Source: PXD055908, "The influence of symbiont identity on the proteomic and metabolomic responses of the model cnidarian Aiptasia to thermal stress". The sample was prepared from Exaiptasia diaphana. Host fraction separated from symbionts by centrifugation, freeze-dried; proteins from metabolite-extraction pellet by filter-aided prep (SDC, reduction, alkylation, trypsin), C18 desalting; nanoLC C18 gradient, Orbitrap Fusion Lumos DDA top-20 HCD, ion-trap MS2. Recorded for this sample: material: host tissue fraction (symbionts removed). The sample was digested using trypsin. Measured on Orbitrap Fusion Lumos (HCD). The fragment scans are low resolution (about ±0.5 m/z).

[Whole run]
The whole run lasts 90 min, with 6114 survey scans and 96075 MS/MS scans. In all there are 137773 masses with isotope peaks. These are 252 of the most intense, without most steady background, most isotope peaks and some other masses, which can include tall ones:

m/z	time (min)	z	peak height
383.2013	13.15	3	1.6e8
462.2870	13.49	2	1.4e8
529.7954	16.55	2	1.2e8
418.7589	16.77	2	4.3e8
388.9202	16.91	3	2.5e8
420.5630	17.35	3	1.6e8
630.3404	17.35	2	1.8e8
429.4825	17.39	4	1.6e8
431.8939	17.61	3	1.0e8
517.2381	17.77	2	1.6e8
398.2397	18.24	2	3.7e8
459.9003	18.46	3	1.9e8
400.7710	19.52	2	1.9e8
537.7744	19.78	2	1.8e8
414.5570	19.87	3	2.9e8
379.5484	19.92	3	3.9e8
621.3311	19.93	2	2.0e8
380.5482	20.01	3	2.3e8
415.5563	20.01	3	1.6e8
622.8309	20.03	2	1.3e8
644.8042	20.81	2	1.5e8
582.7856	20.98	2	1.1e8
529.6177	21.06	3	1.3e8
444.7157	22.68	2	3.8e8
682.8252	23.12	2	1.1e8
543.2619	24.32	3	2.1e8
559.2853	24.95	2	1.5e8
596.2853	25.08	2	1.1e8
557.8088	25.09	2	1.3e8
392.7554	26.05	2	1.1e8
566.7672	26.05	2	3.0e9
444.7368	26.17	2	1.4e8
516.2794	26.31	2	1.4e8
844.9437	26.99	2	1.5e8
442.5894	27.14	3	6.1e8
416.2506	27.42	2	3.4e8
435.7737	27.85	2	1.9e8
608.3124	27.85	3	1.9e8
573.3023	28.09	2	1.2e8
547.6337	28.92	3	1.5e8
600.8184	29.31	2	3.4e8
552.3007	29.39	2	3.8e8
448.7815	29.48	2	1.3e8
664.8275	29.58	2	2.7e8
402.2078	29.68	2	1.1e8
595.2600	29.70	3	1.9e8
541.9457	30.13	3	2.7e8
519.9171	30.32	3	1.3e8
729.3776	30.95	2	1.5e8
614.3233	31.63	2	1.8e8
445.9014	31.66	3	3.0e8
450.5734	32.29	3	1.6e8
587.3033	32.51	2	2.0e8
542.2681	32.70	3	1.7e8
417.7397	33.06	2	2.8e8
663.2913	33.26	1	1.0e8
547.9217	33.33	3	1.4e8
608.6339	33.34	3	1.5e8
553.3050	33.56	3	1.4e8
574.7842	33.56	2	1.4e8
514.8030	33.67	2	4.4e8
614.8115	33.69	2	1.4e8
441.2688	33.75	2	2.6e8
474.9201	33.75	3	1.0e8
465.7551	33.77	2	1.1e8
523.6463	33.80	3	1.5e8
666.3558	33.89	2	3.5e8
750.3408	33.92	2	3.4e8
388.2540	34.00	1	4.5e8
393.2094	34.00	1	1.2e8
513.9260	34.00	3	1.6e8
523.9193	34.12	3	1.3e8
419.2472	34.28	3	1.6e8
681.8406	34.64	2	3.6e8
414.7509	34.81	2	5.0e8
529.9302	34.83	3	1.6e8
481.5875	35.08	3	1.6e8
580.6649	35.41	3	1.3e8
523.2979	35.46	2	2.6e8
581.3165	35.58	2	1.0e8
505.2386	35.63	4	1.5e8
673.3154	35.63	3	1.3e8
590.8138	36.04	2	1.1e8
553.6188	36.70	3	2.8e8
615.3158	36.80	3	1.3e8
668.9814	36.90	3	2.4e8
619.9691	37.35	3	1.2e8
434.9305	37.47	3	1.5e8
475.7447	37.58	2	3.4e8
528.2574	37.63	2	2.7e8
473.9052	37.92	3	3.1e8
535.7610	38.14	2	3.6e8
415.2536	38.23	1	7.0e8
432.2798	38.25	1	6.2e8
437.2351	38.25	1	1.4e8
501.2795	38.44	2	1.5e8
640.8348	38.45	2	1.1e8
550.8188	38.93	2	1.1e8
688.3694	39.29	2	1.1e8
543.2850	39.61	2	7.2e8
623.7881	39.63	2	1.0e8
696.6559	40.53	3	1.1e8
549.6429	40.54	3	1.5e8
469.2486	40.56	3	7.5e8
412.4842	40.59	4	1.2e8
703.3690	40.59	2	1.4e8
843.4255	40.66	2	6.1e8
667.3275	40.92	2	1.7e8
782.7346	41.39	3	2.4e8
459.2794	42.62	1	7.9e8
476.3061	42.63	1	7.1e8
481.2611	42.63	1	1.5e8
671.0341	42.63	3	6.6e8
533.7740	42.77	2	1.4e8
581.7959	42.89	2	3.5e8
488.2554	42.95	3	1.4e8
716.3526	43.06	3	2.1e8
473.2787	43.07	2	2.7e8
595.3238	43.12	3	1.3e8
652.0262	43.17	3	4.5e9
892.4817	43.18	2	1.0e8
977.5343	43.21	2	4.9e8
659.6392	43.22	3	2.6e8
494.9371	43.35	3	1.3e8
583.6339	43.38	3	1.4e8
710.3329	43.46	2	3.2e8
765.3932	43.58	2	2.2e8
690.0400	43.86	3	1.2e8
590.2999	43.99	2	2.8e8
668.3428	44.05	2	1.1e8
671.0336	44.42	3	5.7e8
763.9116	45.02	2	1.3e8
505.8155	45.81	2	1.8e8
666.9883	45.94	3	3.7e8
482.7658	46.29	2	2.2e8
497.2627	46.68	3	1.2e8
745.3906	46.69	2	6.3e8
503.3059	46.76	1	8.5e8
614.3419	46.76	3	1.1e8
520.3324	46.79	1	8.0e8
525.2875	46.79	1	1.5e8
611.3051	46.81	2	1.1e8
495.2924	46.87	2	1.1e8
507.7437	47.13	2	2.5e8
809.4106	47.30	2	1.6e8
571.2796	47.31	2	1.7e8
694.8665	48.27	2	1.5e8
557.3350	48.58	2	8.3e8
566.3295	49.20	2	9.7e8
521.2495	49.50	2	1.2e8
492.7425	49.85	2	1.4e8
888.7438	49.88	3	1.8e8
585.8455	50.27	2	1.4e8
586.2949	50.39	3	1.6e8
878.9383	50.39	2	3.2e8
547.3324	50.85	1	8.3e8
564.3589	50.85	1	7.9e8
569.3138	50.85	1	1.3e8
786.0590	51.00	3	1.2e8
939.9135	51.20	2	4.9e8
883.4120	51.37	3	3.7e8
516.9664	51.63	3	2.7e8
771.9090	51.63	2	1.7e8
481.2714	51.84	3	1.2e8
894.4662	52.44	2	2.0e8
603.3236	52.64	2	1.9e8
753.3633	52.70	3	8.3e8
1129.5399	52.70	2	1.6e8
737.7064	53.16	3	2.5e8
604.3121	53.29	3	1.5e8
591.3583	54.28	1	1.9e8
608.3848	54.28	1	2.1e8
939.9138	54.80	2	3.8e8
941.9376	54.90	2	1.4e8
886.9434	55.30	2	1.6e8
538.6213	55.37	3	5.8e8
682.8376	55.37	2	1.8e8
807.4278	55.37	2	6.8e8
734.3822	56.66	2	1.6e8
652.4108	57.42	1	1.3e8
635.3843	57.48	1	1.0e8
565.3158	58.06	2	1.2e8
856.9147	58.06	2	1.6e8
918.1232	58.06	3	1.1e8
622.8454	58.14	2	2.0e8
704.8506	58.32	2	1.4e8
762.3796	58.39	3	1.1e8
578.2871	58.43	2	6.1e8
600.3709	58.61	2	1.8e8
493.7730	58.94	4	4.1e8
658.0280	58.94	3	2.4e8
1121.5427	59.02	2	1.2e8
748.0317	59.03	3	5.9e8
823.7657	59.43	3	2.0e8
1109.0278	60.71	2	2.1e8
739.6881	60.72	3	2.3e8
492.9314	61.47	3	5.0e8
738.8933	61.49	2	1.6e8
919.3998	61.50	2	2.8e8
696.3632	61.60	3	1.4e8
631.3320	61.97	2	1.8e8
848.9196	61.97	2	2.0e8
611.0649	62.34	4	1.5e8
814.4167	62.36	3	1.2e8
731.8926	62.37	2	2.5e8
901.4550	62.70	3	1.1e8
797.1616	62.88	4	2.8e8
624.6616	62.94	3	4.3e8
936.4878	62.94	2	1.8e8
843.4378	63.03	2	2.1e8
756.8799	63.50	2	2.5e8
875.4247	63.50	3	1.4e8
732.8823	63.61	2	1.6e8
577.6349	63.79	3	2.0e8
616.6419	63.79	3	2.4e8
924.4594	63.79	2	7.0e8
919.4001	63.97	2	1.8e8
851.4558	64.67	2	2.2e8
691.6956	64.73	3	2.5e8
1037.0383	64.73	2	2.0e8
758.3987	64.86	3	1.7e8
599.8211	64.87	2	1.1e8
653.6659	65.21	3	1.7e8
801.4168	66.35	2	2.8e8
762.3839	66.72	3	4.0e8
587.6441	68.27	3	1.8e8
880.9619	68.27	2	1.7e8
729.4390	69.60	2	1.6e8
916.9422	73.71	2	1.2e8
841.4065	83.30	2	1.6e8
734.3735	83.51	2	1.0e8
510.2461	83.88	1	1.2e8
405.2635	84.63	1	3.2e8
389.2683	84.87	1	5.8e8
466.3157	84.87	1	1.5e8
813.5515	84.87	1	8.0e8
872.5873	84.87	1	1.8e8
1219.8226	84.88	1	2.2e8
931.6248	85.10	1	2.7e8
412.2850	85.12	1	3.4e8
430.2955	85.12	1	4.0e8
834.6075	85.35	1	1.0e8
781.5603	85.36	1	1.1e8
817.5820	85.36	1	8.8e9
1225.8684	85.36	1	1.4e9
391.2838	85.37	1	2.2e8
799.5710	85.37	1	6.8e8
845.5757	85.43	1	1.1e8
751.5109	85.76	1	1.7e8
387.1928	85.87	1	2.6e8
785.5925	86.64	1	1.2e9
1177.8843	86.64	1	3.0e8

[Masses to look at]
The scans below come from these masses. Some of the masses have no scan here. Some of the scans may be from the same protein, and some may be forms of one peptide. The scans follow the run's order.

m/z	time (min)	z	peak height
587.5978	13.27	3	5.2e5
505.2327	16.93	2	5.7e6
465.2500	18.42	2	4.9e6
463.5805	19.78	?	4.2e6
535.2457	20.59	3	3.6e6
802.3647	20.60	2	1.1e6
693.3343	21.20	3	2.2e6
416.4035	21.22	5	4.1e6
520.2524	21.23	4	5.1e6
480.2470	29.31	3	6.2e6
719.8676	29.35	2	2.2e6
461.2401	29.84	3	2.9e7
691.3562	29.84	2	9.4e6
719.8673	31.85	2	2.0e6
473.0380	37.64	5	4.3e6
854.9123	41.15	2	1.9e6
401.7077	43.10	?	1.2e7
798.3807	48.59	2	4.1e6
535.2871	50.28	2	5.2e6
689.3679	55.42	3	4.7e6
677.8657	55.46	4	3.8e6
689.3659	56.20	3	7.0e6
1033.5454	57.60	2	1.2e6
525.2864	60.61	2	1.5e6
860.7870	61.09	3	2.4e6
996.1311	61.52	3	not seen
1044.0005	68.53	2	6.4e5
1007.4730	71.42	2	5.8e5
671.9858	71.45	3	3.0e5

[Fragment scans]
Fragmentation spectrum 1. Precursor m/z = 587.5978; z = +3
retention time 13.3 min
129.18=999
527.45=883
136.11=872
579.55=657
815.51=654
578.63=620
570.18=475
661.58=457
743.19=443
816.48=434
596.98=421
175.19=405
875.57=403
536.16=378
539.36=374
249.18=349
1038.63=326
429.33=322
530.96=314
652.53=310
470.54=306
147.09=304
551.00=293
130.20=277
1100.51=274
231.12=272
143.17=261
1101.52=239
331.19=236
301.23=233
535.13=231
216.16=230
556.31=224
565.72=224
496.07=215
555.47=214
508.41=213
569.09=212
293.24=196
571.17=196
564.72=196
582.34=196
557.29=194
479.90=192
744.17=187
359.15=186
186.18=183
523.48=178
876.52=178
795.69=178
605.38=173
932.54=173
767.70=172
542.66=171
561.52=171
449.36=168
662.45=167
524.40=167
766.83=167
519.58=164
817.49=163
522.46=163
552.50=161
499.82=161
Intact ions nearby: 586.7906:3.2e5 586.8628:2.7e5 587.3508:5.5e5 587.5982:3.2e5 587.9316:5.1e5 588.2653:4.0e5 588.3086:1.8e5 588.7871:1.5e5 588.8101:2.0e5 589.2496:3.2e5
Ranked matches:
* EFYEDSNGDM[Oxidation]KPGKK [99%]
Source protein: Activated RNA polymerase II transcriptional coactivator p15 (A0A913XQD3)
Assignments: y1-H2O 129.18, imm Y 136.11, y1 147.09, a2 249.18, y9+++ 331.19, y4 429.33, y9++ 496.07, y10++ or y5-H2O 539.36, b4 569.09, y11++ 596.98, y12++ 661.58, y13++ 743.19

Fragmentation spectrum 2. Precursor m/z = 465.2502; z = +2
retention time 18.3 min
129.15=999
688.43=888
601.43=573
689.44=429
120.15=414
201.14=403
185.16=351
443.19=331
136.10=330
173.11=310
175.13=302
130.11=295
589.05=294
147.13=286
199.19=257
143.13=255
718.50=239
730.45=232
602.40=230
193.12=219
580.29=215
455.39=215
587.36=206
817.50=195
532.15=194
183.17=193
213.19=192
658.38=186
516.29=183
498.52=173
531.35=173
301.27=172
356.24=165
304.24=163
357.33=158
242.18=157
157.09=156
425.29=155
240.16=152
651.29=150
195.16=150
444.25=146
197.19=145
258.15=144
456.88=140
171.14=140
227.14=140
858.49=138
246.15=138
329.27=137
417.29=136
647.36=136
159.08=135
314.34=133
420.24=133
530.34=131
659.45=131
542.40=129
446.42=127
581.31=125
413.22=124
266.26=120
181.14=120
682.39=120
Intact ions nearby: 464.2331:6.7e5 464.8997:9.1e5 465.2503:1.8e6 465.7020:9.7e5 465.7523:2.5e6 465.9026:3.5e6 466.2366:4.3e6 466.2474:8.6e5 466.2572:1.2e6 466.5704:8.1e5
Ranked matches:
* AGISPEEVK [99%]
Source protein: acetyl-CoA C-acetyltransferase (A0A913XQ55)
Assignments: b2 129.15, y1 147.13, b3 242.18, y2 246.15, y5++ or a4 301.27, b4 329.27, y5 601.43, y5 isotope 602.40, y6 688.43, y6 isotope 689.44, y8 858.49

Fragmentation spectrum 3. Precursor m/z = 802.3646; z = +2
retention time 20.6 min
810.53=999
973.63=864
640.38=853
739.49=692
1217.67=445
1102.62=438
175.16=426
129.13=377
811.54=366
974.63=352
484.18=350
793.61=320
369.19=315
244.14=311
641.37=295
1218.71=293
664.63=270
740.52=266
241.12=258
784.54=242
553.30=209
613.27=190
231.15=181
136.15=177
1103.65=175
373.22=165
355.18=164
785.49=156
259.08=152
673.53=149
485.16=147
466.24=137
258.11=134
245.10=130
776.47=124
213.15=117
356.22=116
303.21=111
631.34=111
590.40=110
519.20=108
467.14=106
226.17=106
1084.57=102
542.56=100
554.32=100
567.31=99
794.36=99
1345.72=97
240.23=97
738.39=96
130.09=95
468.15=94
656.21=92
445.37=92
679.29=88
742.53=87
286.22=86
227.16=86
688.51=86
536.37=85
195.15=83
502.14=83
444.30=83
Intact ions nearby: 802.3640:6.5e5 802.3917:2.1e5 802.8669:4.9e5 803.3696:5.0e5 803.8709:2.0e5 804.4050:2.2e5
Ranked matches:
* EEQDEYAVSSYKR [99%]
Source protein: acetyl-CoA C-acetyltransferase (A0A913XQ55)
Assignments: imm Y 136.15, y1 175.16, a2 231.15, b2-H2O 241.12, b2 259.08, y2-NH3 286.22, y2 303.21, b3-H2O 369.19, y3 466.24, b4-H2O 484.18, b4 502.14, y4-NH3 536.37, y4 553.30, y4 isotope 554.32, b5-H2O 613.27, b5 631.34, y5 640.38, y5 isotope 641.37, y11++ 673.53, y6 739.49, y6 isotope 740.52, prec-H2O++ 793.61, b6 794.36, y7 810.53, y7 isotope 811.54, y8 973.63, y8 isotope 974.63, y9-H2O 1084.57, y9 1102.62, y9 isotope 1103.65, y10 1217.67, y10 isotope 1218.71, y11 1345.72

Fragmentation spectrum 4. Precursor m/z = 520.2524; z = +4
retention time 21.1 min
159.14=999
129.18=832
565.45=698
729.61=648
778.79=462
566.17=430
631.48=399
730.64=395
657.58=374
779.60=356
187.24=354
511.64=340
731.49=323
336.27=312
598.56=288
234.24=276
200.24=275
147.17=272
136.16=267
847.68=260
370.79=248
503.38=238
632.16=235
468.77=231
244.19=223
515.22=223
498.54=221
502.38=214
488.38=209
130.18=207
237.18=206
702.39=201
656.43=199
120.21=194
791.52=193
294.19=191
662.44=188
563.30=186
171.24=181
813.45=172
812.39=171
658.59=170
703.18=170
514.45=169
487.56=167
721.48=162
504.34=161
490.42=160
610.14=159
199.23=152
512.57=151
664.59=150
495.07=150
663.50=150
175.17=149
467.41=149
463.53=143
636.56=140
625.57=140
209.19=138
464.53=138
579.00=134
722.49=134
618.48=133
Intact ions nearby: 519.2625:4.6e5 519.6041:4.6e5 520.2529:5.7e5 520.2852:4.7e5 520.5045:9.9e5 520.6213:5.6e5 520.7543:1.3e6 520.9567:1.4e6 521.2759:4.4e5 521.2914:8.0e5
Ranked matches:
* SVVVHVGEDDLGRGGHDDSK [99%]
Source protein: Superoxide dismutase [Cu-Zn] (A0A913WXK9)
Assignments: y1-H2O 129.18, y1 147.17, a2 159.14, b2 187.24, y2 234.24, y16+++ 565.45, y11++ 579.00, y18+++ 631.48, y12++ 636.56, y14++ 729.61, y15++ 778.79, y16++ 847.68

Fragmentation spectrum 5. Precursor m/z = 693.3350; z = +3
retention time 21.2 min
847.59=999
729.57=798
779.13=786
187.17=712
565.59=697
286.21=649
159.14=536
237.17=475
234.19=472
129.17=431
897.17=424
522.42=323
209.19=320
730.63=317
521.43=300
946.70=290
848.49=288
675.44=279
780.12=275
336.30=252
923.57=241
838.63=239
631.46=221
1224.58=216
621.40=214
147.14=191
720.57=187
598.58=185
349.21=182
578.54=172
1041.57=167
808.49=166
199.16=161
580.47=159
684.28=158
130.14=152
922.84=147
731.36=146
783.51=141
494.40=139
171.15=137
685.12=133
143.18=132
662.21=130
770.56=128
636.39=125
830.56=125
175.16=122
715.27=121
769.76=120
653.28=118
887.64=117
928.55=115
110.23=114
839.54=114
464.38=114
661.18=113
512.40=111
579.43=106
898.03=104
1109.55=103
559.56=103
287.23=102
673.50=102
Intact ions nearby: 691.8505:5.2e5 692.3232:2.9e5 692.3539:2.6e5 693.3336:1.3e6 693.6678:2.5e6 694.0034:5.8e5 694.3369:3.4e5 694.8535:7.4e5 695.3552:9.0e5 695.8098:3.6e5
Same neutral mass as scan 4, in a different charge state and at about the same time. The peaks in common include scan 4's y1, y2, y12++, y14++, y15++, y16++, y16+++ and y18+++.
Ranked matches:
* SVVVHVGEDDLGRGGHDDSK [99%]
Source protein: Superoxide dismutase [Cu-Zn] (A0A913WXK9)
Assignments: imm H 110.23, y1-H2O 129.17, y1 147.14, a2 159.14, y3++ 175.16, b2 187.17, y2 234.19, b3 286.21, y3 349.21, y4 464.38, y10-H2O++ 512.40, y10++ 521.43, b5 522.42, y16+++ 565.59, y17+++ 598.58, b6 621.40, y18+++ 631.46, y12++ 636.39, b13-H2O++ 673.50, y7 715.27, y14++ 729.57, y15++ 779.13, y16++ 847.59, y17++ 897.17, b18++ 922.84, y9 928.55, y18++ 946.70, y10 1041.57

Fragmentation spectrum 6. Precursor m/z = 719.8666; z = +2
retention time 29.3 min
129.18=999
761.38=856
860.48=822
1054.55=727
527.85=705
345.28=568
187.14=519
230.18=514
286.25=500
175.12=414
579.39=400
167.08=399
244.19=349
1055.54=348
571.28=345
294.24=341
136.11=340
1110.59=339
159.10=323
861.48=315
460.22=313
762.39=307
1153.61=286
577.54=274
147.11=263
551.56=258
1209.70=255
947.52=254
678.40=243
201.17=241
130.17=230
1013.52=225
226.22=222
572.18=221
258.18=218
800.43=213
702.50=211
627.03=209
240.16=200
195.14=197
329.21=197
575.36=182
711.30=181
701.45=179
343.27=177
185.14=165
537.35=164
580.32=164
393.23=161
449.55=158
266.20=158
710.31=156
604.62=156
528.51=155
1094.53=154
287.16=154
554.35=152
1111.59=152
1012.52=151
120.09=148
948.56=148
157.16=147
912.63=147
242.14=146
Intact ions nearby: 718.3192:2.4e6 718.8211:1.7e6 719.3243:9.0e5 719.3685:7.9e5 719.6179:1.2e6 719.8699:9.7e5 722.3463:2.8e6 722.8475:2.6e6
Compared with scan 5, this peptide measures about 639.26 Da lighter. Shared peaks include that scan's b2 and b3. Shifted by that mass, divided by the ion's charge: scan 5's y16++ to 527.85 (y9++ here), y17++ to 577.54 (y10++ here), y18++ to 627.03 (y11++ here).
Ranked matches:
* SVVVH[Carbamidomethyl]VGEDDLGR [90%]
Source protein: Superoxide dismutase [Cu-Zn] (A0A913WXK9)
Assignments: y1-H2O 157.16, a2 159.10, y1 175.12, b2 187.14, a3 258.18, b3 286.25, y3 345.28, y4 460.22, y9++ 527.85, y5 575.36, y10++ 577.54, b5 579.39, b5 isotope 580.32, y11++ 627.03, b6 678.40, y7 761.38, y7 isotope 762.39, y8 860.48, y8 isotope 861.48, y9 1054.55, y9 isotope 1055.54, b10 1094.53, y10 1153.61

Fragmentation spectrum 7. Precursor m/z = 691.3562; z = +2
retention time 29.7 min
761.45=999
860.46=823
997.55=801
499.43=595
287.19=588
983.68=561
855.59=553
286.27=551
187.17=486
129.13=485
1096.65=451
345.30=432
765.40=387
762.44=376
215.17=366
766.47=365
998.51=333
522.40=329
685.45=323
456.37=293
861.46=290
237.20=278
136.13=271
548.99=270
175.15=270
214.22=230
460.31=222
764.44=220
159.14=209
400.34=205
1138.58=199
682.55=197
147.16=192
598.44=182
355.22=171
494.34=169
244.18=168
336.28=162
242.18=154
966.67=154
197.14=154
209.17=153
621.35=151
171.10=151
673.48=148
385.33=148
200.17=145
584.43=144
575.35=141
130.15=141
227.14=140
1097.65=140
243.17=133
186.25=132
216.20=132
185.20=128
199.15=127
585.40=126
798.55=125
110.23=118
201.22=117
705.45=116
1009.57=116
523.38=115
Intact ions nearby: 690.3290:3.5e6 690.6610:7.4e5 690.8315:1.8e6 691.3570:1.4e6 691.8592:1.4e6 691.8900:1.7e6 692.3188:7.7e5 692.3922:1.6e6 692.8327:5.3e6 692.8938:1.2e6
Compared with scan 6, this peptide measures about 57.02 Da lighter. Recurring here: scan 6's b2, b3, y1, y3, y4, y5, y7 and y8. Moved by the same mass, divided by the ion's charge: scan 6's b5 to 522.40, b6 to 621.35, y9 to 997.55, y9++ to 499.43, y10 to 1096.65.
Ranked matches:
* SVVVHVGEDDLGR [99%]
Source protein: Superoxide dismutase [Cu-Zn] (A0A913WXK9)
Assignments: imm H 110.23, a2 159.14, y1 175.15, b2 187.17, y2-H2O 214.22, y2-NH3 215.17, b3 286.27, y3 345.30, b4 385.33, y4 460.31, a5 494.34, y9++ 499.43, b5 522.40, b5 isotope 523.38, y10++ 548.99, y5 575.35, y11++ 598.44, b6 621.35, prec-H2O++ 682.55, y7 761.45, y7 isotope 762.44, y8 860.46, y8 isotope 861.46, y9 997.55, y9 isotope 998.51, a10 1009.57, y10 1096.65, y10 isotope 1097.65

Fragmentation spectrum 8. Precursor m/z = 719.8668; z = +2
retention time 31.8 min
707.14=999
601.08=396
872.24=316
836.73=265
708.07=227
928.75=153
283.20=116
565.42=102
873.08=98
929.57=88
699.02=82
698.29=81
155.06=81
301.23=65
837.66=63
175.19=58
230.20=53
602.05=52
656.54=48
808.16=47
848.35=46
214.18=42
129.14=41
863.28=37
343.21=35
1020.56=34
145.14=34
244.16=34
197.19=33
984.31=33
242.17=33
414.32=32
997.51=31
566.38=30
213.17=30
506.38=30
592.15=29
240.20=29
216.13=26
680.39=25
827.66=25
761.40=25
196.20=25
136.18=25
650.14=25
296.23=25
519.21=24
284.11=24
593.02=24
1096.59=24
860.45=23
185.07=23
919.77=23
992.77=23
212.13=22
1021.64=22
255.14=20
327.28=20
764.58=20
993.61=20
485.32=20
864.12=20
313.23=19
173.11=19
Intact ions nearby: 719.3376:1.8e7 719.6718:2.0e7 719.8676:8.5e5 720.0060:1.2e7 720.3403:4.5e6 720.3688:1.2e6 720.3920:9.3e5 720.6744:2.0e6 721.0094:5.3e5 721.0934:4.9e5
Ranked matches:
* [Carbamidomethyl]-SVVVHVGEDDLGR [40%]
Source protein: Superoxide dismutase [Cu-Zn] (A0A913WXK9), if the peptide is right
Assignments: b1 145.14, y1 175.19, y2-H2O 214.18, a2 216.13, b2 244.16, y3-H2O 327.28, b3 343.21, a4 414.32, y7 761.40, y8 860.45, y9 997.51, y10 1096.59

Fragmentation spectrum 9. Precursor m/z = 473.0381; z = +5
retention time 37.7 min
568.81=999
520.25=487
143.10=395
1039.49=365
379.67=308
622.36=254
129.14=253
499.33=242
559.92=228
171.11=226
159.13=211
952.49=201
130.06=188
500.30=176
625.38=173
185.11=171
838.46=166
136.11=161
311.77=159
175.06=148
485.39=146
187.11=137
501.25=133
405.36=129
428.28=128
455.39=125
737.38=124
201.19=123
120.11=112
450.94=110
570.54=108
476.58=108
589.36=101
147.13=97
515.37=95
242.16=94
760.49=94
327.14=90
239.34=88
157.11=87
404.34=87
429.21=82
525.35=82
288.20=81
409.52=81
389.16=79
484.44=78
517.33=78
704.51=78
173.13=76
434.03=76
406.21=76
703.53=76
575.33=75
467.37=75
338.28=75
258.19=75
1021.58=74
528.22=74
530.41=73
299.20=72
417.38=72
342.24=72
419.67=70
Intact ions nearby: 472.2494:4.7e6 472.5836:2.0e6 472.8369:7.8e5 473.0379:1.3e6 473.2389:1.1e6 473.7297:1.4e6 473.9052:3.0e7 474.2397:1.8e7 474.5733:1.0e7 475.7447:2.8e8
Ranked matches: unidentified

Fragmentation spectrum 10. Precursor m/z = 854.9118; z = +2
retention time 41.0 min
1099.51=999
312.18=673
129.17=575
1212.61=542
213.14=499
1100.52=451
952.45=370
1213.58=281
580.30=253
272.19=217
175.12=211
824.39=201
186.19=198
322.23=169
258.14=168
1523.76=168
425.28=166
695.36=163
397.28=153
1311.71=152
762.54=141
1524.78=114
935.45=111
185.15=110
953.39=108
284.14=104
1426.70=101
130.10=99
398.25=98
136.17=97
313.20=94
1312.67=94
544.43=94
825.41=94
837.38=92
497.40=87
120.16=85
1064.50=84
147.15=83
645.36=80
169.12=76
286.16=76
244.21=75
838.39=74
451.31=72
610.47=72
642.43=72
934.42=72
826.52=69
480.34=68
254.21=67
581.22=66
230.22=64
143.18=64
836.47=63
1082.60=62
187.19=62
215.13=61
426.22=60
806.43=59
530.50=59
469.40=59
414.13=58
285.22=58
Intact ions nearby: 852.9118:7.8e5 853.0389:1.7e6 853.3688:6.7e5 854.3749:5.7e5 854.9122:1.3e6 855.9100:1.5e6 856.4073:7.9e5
Ranked matches:
* GKPDVIFQEDEEFR [99%]
Source protein: acetyl-CoA C-acetyltransferase (A0A913XQ55)
Assignments: imm F 120.16, b2-NH3 169.12, y1 175.12, b2 186.19, y2 322.23, b4 398.25, y3 451.31, a5 469.40, b5-NH3 480.34, b5 497.40, y4 580.30, y4 isotope 581.22, b6 610.47, y5 695.36, y12++ 762.54, y6-H2O 806.43, y6 824.39, y6 isotope 825.41, y7-H2O 934.42, y7-NH3 935.45, y7 952.45, y7 isotope 953.39, y8-NH3 1082.60, y8 1099.51, y8 isotope 1100.52, y9 1212.61, y9 isotope 1213.58, y10 1311.71, y10 isotope 1312.67, y11 1426.70, y12 1523.76, y12 isotope 1524.78

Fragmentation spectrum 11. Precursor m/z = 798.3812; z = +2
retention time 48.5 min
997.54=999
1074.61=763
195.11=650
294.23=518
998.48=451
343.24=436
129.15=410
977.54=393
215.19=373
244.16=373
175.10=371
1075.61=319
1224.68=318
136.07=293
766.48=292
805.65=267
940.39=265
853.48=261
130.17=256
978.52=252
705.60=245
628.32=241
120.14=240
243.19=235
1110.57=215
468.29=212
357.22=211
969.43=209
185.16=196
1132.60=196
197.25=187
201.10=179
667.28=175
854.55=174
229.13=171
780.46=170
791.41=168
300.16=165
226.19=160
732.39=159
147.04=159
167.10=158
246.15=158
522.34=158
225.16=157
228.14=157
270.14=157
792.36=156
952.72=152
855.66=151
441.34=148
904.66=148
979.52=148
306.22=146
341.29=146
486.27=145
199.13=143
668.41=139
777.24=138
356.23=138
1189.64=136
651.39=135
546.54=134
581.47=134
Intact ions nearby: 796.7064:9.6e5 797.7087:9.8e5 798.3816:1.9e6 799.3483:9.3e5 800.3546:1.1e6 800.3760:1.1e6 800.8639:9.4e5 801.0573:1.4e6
Ranked matches:
* ELENLGSSVEEYAR [99%]
Source protein: Ion transport domain-containing protein (A0A913YIW4)
Assignments: imm Y 136.07, y1 175.10, a2 215.19, b2-H2O 225.16, y2-H2O 228.14, b2 243.19, y2 246.15, b4-H2O 468.29, b4 486.27, a6 628.32, y5 667.28, y6 766.48, y7 853.48, y7 isotope 854.55, y8 940.39, y9 997.54, y9 isotope 998.48, y10 1110.57, y11 1224.68

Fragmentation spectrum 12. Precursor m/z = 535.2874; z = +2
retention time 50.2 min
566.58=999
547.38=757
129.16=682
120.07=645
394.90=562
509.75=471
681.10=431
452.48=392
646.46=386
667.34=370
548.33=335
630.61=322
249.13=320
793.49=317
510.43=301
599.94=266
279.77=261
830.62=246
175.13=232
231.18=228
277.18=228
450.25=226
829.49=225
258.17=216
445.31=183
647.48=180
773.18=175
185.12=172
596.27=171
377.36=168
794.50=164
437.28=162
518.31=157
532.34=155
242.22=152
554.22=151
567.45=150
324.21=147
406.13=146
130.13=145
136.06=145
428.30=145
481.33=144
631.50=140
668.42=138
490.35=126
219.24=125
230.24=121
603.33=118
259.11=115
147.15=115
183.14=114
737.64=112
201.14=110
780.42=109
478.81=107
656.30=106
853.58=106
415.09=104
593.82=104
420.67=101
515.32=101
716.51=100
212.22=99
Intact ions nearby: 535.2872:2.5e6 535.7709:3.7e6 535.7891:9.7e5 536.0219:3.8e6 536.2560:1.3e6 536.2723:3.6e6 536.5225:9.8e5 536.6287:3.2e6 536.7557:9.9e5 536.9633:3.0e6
Ranked matches:
* EFFVGLTTR [99%]
Source protein: Dimethylargininase (A0A913WUF8)
Assignments: imm F 120.07, y1 175.13, a2 249.13, y2-H2O 258.17, b2 277.18, y3 377.36, b3-H2O 406.13, y4 490.35, y5 547.38, y5 isotope 548.33, y6 646.46, y6 isotope 647.48, y7 793.49

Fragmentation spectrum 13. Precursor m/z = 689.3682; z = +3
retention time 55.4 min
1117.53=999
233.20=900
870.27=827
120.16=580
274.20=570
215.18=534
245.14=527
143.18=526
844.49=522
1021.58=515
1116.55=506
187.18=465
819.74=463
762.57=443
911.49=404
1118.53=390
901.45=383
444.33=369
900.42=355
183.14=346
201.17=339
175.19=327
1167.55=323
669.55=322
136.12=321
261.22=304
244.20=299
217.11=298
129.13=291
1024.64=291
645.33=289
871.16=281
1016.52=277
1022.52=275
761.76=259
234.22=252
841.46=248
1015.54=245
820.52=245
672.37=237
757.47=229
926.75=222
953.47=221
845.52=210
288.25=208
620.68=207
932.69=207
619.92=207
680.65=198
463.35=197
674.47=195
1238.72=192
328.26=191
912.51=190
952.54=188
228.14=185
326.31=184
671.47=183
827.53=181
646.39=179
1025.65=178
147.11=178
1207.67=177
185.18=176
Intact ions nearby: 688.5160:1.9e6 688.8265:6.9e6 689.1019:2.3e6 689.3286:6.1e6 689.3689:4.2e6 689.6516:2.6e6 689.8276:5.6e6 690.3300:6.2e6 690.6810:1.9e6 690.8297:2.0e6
Ranked matches:
* VDITDGQVTLLGEH[Carbamidomethyl]SVIGR [65%]
* VDITDGQVTLLGE[Carbamidomethyl]HSVIGR [10%]
Source protein: Superoxide dismutase [Cu-Zn] (A0A913WXK9), if the peptide is right
Assignments, assuming the first: y1 175.19, a2 187.18, b2 215.18, b3 328.26, y4 444.33, y11++ 619.92, y12++ 669.55, b13++ 671.47, y15++ 819.74, y16++ 870.27, y8 911.49, y8 isotope 912.51, y17++ 926.75, y9 1024.64, y9 isotope 1025.65, y11 1238.72

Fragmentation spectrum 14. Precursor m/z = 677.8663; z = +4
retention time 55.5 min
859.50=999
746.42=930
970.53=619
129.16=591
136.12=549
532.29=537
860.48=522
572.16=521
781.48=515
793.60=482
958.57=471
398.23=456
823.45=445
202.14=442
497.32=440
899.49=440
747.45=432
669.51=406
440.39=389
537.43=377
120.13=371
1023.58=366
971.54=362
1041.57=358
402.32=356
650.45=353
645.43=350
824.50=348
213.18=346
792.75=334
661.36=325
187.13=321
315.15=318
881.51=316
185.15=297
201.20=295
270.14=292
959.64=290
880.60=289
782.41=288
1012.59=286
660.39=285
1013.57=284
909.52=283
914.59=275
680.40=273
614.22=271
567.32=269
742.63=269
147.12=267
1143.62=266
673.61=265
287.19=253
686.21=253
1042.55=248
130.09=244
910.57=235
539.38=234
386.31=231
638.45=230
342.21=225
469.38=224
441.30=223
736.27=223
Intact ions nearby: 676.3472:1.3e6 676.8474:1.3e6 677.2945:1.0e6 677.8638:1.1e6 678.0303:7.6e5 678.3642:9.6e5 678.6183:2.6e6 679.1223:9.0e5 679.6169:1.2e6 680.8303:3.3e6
Ranked matches:
* KLVVPEDVAANC[Carbamidomethyl]LYLNGTLVHPSAK [99%]
Source protein: Dimethylargininase (A0A913WUF8)
Assignments: y1-H2O 129.16, imm Y 136.12, y1 147.12, y2-NH3 201.20, y5++ 270.14, y3-H2O 287.19, y4 402.32, b4 440.39, b5 537.43, y5 539.38, y6 638.45, y12++ 650.45, prec-H2O++++ 673.61, b7 781.48, b7 isotope 782.41, y23+++ 823.45, b8 880.60, y9 909.52, y10 1023.58

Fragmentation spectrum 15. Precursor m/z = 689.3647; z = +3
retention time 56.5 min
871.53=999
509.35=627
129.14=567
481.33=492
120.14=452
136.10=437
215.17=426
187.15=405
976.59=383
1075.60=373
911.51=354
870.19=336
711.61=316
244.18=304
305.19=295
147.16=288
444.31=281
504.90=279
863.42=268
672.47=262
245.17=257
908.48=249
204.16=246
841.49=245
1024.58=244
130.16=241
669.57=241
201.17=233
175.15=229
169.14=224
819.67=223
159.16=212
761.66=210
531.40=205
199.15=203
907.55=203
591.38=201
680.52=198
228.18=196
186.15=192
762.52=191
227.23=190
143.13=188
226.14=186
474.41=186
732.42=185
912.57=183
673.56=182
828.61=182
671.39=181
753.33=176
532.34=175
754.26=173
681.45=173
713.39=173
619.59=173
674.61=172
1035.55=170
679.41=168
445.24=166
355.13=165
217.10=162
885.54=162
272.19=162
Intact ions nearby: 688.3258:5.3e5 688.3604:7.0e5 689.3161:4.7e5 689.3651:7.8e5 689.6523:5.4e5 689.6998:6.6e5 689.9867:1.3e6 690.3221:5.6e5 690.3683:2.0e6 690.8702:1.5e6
Ranked matches:
* VDITDGQVTLLGEH[Carbamidomethyl]SVIGR [65%]
* VDITDGQVTLLGE[Carbamidomethyl]HSVIGR [10%]
Source protein: Superoxide dismutase [Cu-Zn] (A0A913WXK9), if the peptide is right
Assignments, assuming the first: y1 175.15, a2 187.15, b2 215.17, y4 444.31, y5 531.40, y12++ 669.57, b13++ 671.39, y15++ 819.67, b8 828.61, y16++ 870.19, y8 911.51, y8 isotope 912.57, y9 1024.58

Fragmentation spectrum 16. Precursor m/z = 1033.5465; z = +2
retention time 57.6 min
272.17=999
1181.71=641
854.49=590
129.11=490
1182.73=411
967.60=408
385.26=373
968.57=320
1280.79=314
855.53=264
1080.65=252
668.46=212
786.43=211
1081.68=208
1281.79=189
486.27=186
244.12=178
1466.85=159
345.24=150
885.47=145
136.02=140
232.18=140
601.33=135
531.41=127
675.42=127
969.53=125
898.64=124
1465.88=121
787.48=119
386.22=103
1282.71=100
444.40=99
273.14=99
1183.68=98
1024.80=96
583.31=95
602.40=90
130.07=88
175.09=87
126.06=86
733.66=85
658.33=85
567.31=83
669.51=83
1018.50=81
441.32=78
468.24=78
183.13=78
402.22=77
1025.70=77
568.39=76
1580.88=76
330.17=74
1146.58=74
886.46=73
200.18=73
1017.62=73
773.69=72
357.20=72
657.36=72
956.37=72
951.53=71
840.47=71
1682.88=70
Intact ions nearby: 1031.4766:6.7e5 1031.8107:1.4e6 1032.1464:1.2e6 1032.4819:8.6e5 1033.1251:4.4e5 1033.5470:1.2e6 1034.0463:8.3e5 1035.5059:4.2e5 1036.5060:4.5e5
Ranked matches:
* [Carbamidomethyl]-VDITDGQVTLLGEHSVIGR [70%]
Source protein: Superoxide dismutase [Cu-Zn] (A0A913WXK9), if the peptide is right
Assignments: a1 129.11, y1 175.09, y2 232.18, a2 244.12, b2 272.17, y3 345.24, a3 357.20, b3 385.26, b3 isotope 386.22, y4 444.40, b4-H2O 468.24, b4 486.27, y5 531.41, b5-H2O 583.31, b5 601.33, b6 658.33, y6 668.46, y6 isotope 669.51, y14++ 733.66, b7 786.43, b7 isotope 787.48, y8 854.49, y8 isotope 855.53, b8 885.47, b8 isotope 886.46, y9 967.60, y9 isotope 968.57, prec-H2O++ 1024.80, y10 1080.65, y10 isotope 1081.68, y11 1181.71, y11 isotope 1182.73, y12 1280.79, y12 isotope 1281.79, y14 1465.88, y15 1580.88

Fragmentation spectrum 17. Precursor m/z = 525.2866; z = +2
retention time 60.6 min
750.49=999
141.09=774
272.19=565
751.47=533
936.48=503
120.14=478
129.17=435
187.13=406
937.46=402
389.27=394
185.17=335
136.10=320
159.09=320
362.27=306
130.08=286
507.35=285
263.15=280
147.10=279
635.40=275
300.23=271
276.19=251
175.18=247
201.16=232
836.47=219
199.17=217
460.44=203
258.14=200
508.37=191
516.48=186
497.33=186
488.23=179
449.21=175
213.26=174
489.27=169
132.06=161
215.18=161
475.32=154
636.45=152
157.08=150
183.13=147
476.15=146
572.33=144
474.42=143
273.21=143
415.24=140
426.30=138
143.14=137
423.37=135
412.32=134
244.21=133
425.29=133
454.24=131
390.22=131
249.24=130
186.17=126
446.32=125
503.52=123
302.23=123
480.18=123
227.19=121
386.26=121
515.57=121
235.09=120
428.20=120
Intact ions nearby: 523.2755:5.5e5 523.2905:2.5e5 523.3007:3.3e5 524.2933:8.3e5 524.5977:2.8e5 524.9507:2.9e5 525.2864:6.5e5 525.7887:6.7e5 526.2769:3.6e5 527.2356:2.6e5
Ranked matches:
* LWDFVLEK [98%]
Source protein: Choline/carnitine acyltransferase domain-containing protein (A0A913XL89)
Assignments: imm F 120.14, y1-H2O 129.17, y1 147.10, imm W 159.09, y2-H2O 258.14, a2 272.19, y2 276.19, b2 300.23, y3 389.27, y3 isotope 390.22, b3 415.24, y4 488.23, prec-H2O++ 516.48, y5 635.40, y5 isotope 636.45, y6 750.49, y6 isotope 751.47, y7 936.48

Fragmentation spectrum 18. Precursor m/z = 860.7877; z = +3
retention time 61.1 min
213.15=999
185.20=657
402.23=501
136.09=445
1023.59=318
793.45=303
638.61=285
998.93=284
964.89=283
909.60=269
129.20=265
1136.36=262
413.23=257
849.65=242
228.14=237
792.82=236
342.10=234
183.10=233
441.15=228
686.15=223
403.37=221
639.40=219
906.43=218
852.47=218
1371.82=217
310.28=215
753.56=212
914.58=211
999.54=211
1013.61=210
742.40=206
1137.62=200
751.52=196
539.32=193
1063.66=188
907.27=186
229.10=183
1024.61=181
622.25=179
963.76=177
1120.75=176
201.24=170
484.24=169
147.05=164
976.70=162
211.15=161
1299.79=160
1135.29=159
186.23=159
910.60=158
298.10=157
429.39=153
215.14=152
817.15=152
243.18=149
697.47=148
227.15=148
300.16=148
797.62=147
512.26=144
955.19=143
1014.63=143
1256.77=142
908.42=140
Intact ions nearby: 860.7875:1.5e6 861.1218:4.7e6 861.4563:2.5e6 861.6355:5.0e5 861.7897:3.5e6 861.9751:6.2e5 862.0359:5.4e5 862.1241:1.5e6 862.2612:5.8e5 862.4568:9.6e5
Relative to scan 14, the neutral mass is about 128.09 Da lighter. Shared peaks include that scan's y1, y4, y5, y9 and y10.
Ranked matches:
* LVVPEDVAANC[Carbamidomethyl]LYLNGTLVHPSAK [99%]
Source protein: Dimethylargininase (A0A913WUF8)
Assignments: imm Y 136.09, y1 147.05, a2 185.20, b2 213.15, y4 402.23, y10++ 512.26, y5 539.32, y7 751.52, y8 852.47, y9 909.60, y9 isotope 910.60, y10 1023.59, y10 isotope 1024.61, y21++ 1135.29, y12 1299.79

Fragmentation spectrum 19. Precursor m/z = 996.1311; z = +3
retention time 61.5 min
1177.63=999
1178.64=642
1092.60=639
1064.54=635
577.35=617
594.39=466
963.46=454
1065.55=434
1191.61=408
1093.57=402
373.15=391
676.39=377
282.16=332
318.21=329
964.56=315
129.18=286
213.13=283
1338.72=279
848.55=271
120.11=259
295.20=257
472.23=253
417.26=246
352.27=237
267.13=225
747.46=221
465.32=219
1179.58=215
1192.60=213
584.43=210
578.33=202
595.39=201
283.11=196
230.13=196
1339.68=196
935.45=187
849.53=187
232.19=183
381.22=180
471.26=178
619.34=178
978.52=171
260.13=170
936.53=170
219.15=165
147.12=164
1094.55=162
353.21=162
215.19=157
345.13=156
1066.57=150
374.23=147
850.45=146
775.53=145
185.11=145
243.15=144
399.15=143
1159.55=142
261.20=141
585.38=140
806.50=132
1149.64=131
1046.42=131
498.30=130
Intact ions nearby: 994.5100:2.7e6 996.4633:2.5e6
Ranked matches:
* LTHIEPDEELPDC[Carbamidomethyl]VFVEDTAVC[Carbamidomethyl]VGNK [99%]
Source protein: Dimethylargininase (A0A913WUF8)
Assignments: imm F 120.11, y1-H2O 129.18, y1 147.12, b2 215.19, y2-H2O 243.15, y2 261.20, y3 318.21, b3 352.27, y4 417.26, b4 465.32, y5 577.35, y5 isotope 578.33, b5 594.39, b5 isotope 595.39, y6 676.39, y7 747.46, b13++ 775.53, b7 806.50, y8 848.55, y8 isotope 849.53, b8 935.45, y9 963.46, y9 isotope 964.56, b9 1064.54, b9 isotope 1065.55, y10 1092.60, y10 isotope 1093.57, a10 1149.64, b10-H2O 1159.55, b10 1177.63, b10 isotope 1178.64, y11 1191.61, y11 isotope 1192.60, y12 1338.72, y12 isotope 1339.68

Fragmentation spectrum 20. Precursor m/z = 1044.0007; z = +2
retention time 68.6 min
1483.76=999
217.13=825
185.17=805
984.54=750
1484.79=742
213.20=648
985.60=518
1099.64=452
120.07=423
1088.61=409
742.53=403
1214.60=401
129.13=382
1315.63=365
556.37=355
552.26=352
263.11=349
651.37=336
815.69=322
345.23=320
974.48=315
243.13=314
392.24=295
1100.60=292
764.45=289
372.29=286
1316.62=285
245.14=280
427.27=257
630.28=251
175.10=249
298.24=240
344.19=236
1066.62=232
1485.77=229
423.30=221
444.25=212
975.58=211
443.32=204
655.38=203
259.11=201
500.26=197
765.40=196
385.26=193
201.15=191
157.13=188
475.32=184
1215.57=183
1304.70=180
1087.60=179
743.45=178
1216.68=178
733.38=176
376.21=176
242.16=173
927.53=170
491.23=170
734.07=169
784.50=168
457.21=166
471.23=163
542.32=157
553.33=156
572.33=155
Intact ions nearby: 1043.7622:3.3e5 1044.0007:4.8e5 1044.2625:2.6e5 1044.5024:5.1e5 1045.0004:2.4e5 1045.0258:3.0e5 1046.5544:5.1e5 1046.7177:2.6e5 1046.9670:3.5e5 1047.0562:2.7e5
Ranked matches:
* VLFDEPATDDGYLVEFTR [99%]
Source protein: Ion transport domain-containing protein (A0A913YIW4)
Assignments: imm F 120.07, y1-H2O 157.13, y1 175.10, a2 185.17, b2 213.20, y2-NH3 259.11, y3 423.30, b4-H2O 457.21, b4 475.32, y4 552.26, y4 isotope 553.33, y5 651.37, y13-H2O++ 733.38, y13++ 742.53, y6 764.45, y7 927.53, y8 984.54, y8 isotope 985.60, y9 1099.64, y9 isotope 1100.60, y10 1214.60, y10 isotope 1215.57, y11 1315.63, y11 isotope 1316.62, y13 1483.76, y13 isotope 1484.79

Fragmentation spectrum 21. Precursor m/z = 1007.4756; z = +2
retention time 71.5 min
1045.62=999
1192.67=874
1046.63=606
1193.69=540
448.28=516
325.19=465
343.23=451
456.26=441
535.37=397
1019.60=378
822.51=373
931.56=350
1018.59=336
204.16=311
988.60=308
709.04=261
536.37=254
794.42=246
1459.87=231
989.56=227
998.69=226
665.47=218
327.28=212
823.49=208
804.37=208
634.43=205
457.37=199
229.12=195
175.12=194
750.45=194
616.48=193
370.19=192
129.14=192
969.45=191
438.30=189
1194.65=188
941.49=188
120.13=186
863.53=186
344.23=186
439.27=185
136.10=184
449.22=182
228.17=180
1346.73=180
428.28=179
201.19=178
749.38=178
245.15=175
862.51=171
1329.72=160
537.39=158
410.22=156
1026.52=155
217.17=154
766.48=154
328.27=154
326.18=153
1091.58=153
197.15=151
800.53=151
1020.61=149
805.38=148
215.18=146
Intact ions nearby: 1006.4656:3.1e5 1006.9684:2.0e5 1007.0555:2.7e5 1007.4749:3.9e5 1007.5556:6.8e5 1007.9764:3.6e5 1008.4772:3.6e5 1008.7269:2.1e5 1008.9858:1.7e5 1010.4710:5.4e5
Ranked matches:
* [Gln->pyro-Glu]-QEELDSHFGGPAFLAWAR [99%]
Source protein: Alpha-N-acetylglucosaminidase (A0A913WS43)
Assignments: imm F 120.13, y1 175.12, y2-H2O 228.17, y2-NH3 229.12, b3 370.19, y5 616.48, y12++ 665.47, y13++ 709.04, y14++ 766.48, a7 794.42, b7-H2O 804.37, b7 822.51, b7 isotope 823.49, y8 931.56, a8 941.49, b8 969.45, y9 988.60, y9 isotope 989.56, prec-H2O++ 998.69, b9 1026.52, y10 1045.62, y10 isotope 1046.63, y11 1192.67, y11 isotope 1193.69, y12 1329.72

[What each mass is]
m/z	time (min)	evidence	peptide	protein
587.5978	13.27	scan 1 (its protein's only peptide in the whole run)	EFYEDSNGDM[Oxidation]KPGKK	Activated RNA polymerase II transcriptional coactivator p15 (A0A913XQD3) (rests on one peptide)
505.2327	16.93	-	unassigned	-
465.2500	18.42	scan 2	AGISPEEVK	acetyl-CoA C-acetyltransferase (A0A913XQ55)
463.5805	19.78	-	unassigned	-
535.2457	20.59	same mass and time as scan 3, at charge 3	EEQDEYAVSSYKR	acetyl-CoA C-acetyltransferase (A0A913XQ55)
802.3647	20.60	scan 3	EEQDEYAVSSYKR	acetyl-CoA C-acetyltransferase (A0A913XQ55)
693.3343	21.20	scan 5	SVVVHVGEDDLGRGGHDDSK	Superoxide dismutase [Cu-Zn] (A0A913WXK9)
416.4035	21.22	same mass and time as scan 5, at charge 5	SVVVHVGEDDLGRGGHDDSK	Superoxide dismutase [Cu-Zn] (A0A913WXK9)
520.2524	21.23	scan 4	SVVVHVGEDDLGRGGHDDSK	Superoxide dismutase [Cu-Zn] (A0A913WXK9)
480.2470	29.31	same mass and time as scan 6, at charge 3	SVVVH[Carbamidomethyl]VGEDDLGR	Superoxide dismutase [Cu-Zn] (A0A913WXK9)
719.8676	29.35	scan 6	SVVVH[Carbamidomethyl]VGEDDLGR	Superoxide dismutase [Cu-Zn] (A0A913WXK9)
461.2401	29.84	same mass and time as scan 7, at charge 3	SVVVHVGEDDLGR	Superoxide dismutase [Cu-Zn] (A0A913WXK9)
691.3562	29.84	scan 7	SVVVHVGEDDLGR	Superoxide dismutase [Cu-Zn] (A0A913WXK9)
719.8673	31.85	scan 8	[Carbamidomethyl]-SVVVHVGEDDLGR (only a guess)	Superoxide dismutase [Cu-Zn] (A0A913WXK9), if the peptide is right
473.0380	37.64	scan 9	unassigned	-
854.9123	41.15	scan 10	GKPDVIFQEDEEFR	acetyl-CoA C-acetyltransferase (A0A913XQ55)
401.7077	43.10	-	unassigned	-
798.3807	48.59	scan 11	ELENLGSSVEEYAR	Ion transport domain-containing protein (A0A913YIW4)
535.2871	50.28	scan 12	EFFVGLTTR	Dimethylargininase (A0A913WUF8)
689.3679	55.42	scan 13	VDITDGQVTLLGEH[Carbamidomethyl]SVIGR (uncertain)	Superoxide dismutase [Cu-Zn] (A0A913WXK9), if the peptide is right
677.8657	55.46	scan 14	KLVVPEDVAANC[Carbamidomethyl]LYLNGTLVHPSAK	Dimethylargininase (A0A913WUF8)
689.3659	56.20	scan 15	VDITDGQVTLLGEH[Carbamidomethyl]SVIGR (uncertain)	Superoxide dismutase [Cu-Zn] (A0A913WXK9), if the peptide is right
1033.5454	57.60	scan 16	[Carbamidomethyl]-VDITDGQVTLLGEHSVIGR (uncertain)	Superoxide dismutase [Cu-Zn] (A0A913WXK9), if the peptide is right
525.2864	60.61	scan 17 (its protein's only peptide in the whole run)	LWDFVLEK	Choline/carnitine acyltransferase domain-containing protein (A0A913XL89) (rests on one peptide)
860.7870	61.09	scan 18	LVVPEDVAANC[Carbamidomethyl]LYLNGTLVHPSAK	Dimethylargininase (A0A913WUF8)
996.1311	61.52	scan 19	LTHIEPDEELPDC[Carbamidomethyl]VFVEDTAVC[Carbamidomethyl]VGNK	Dimethylargininase (A0A913WUF8)
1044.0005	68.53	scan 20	VLFDEPATDDGYLVEFTR	Ion transport domain-containing protein (A0A913YIW4)
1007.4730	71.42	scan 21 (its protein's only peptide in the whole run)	[Gln->pyro-Glu]-QEELDSHFGGPAFLAWAR	Alpha-N-acetylglucosaminidase (A0A913WS43) (rests on one peptide)
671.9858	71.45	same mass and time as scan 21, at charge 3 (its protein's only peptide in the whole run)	[Gln->pyro-Glu]-QEELDSHFGGPAFLAWAR	Alpha-N-acetylglucosaminidase (A0A913WS43) (rests on one peptide)

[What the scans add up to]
- Scans 2, 3 and 10: 3 peptides of acetyl-CoA C-acetyltransferase (A0A913XQ55). These scans cover residues 71-79, 201-213 and 237-250 of its 420 residues.
- Scans 4, 5, 6 and 7: 2 peptides of Superoxide dismutase [Cu-Zn] (A0A913WXK9). These scans cover residues 113-132 of its 150 residues. Scans 8, 13, 15 and 16 may belong here too.
- Scans 11 and 20: 2 peptides of Ion transport domain-containing protein (A0A913YIW4). These scans cover residues 105-118 and 770-787 of its 871 residues.
- Scans 12, 14, 18 and 19: 4 peptides of Dimethylargininase (A0A913WUF8). These scans cover residues 56-81, 130-138 and 204-228 of its 267 residues.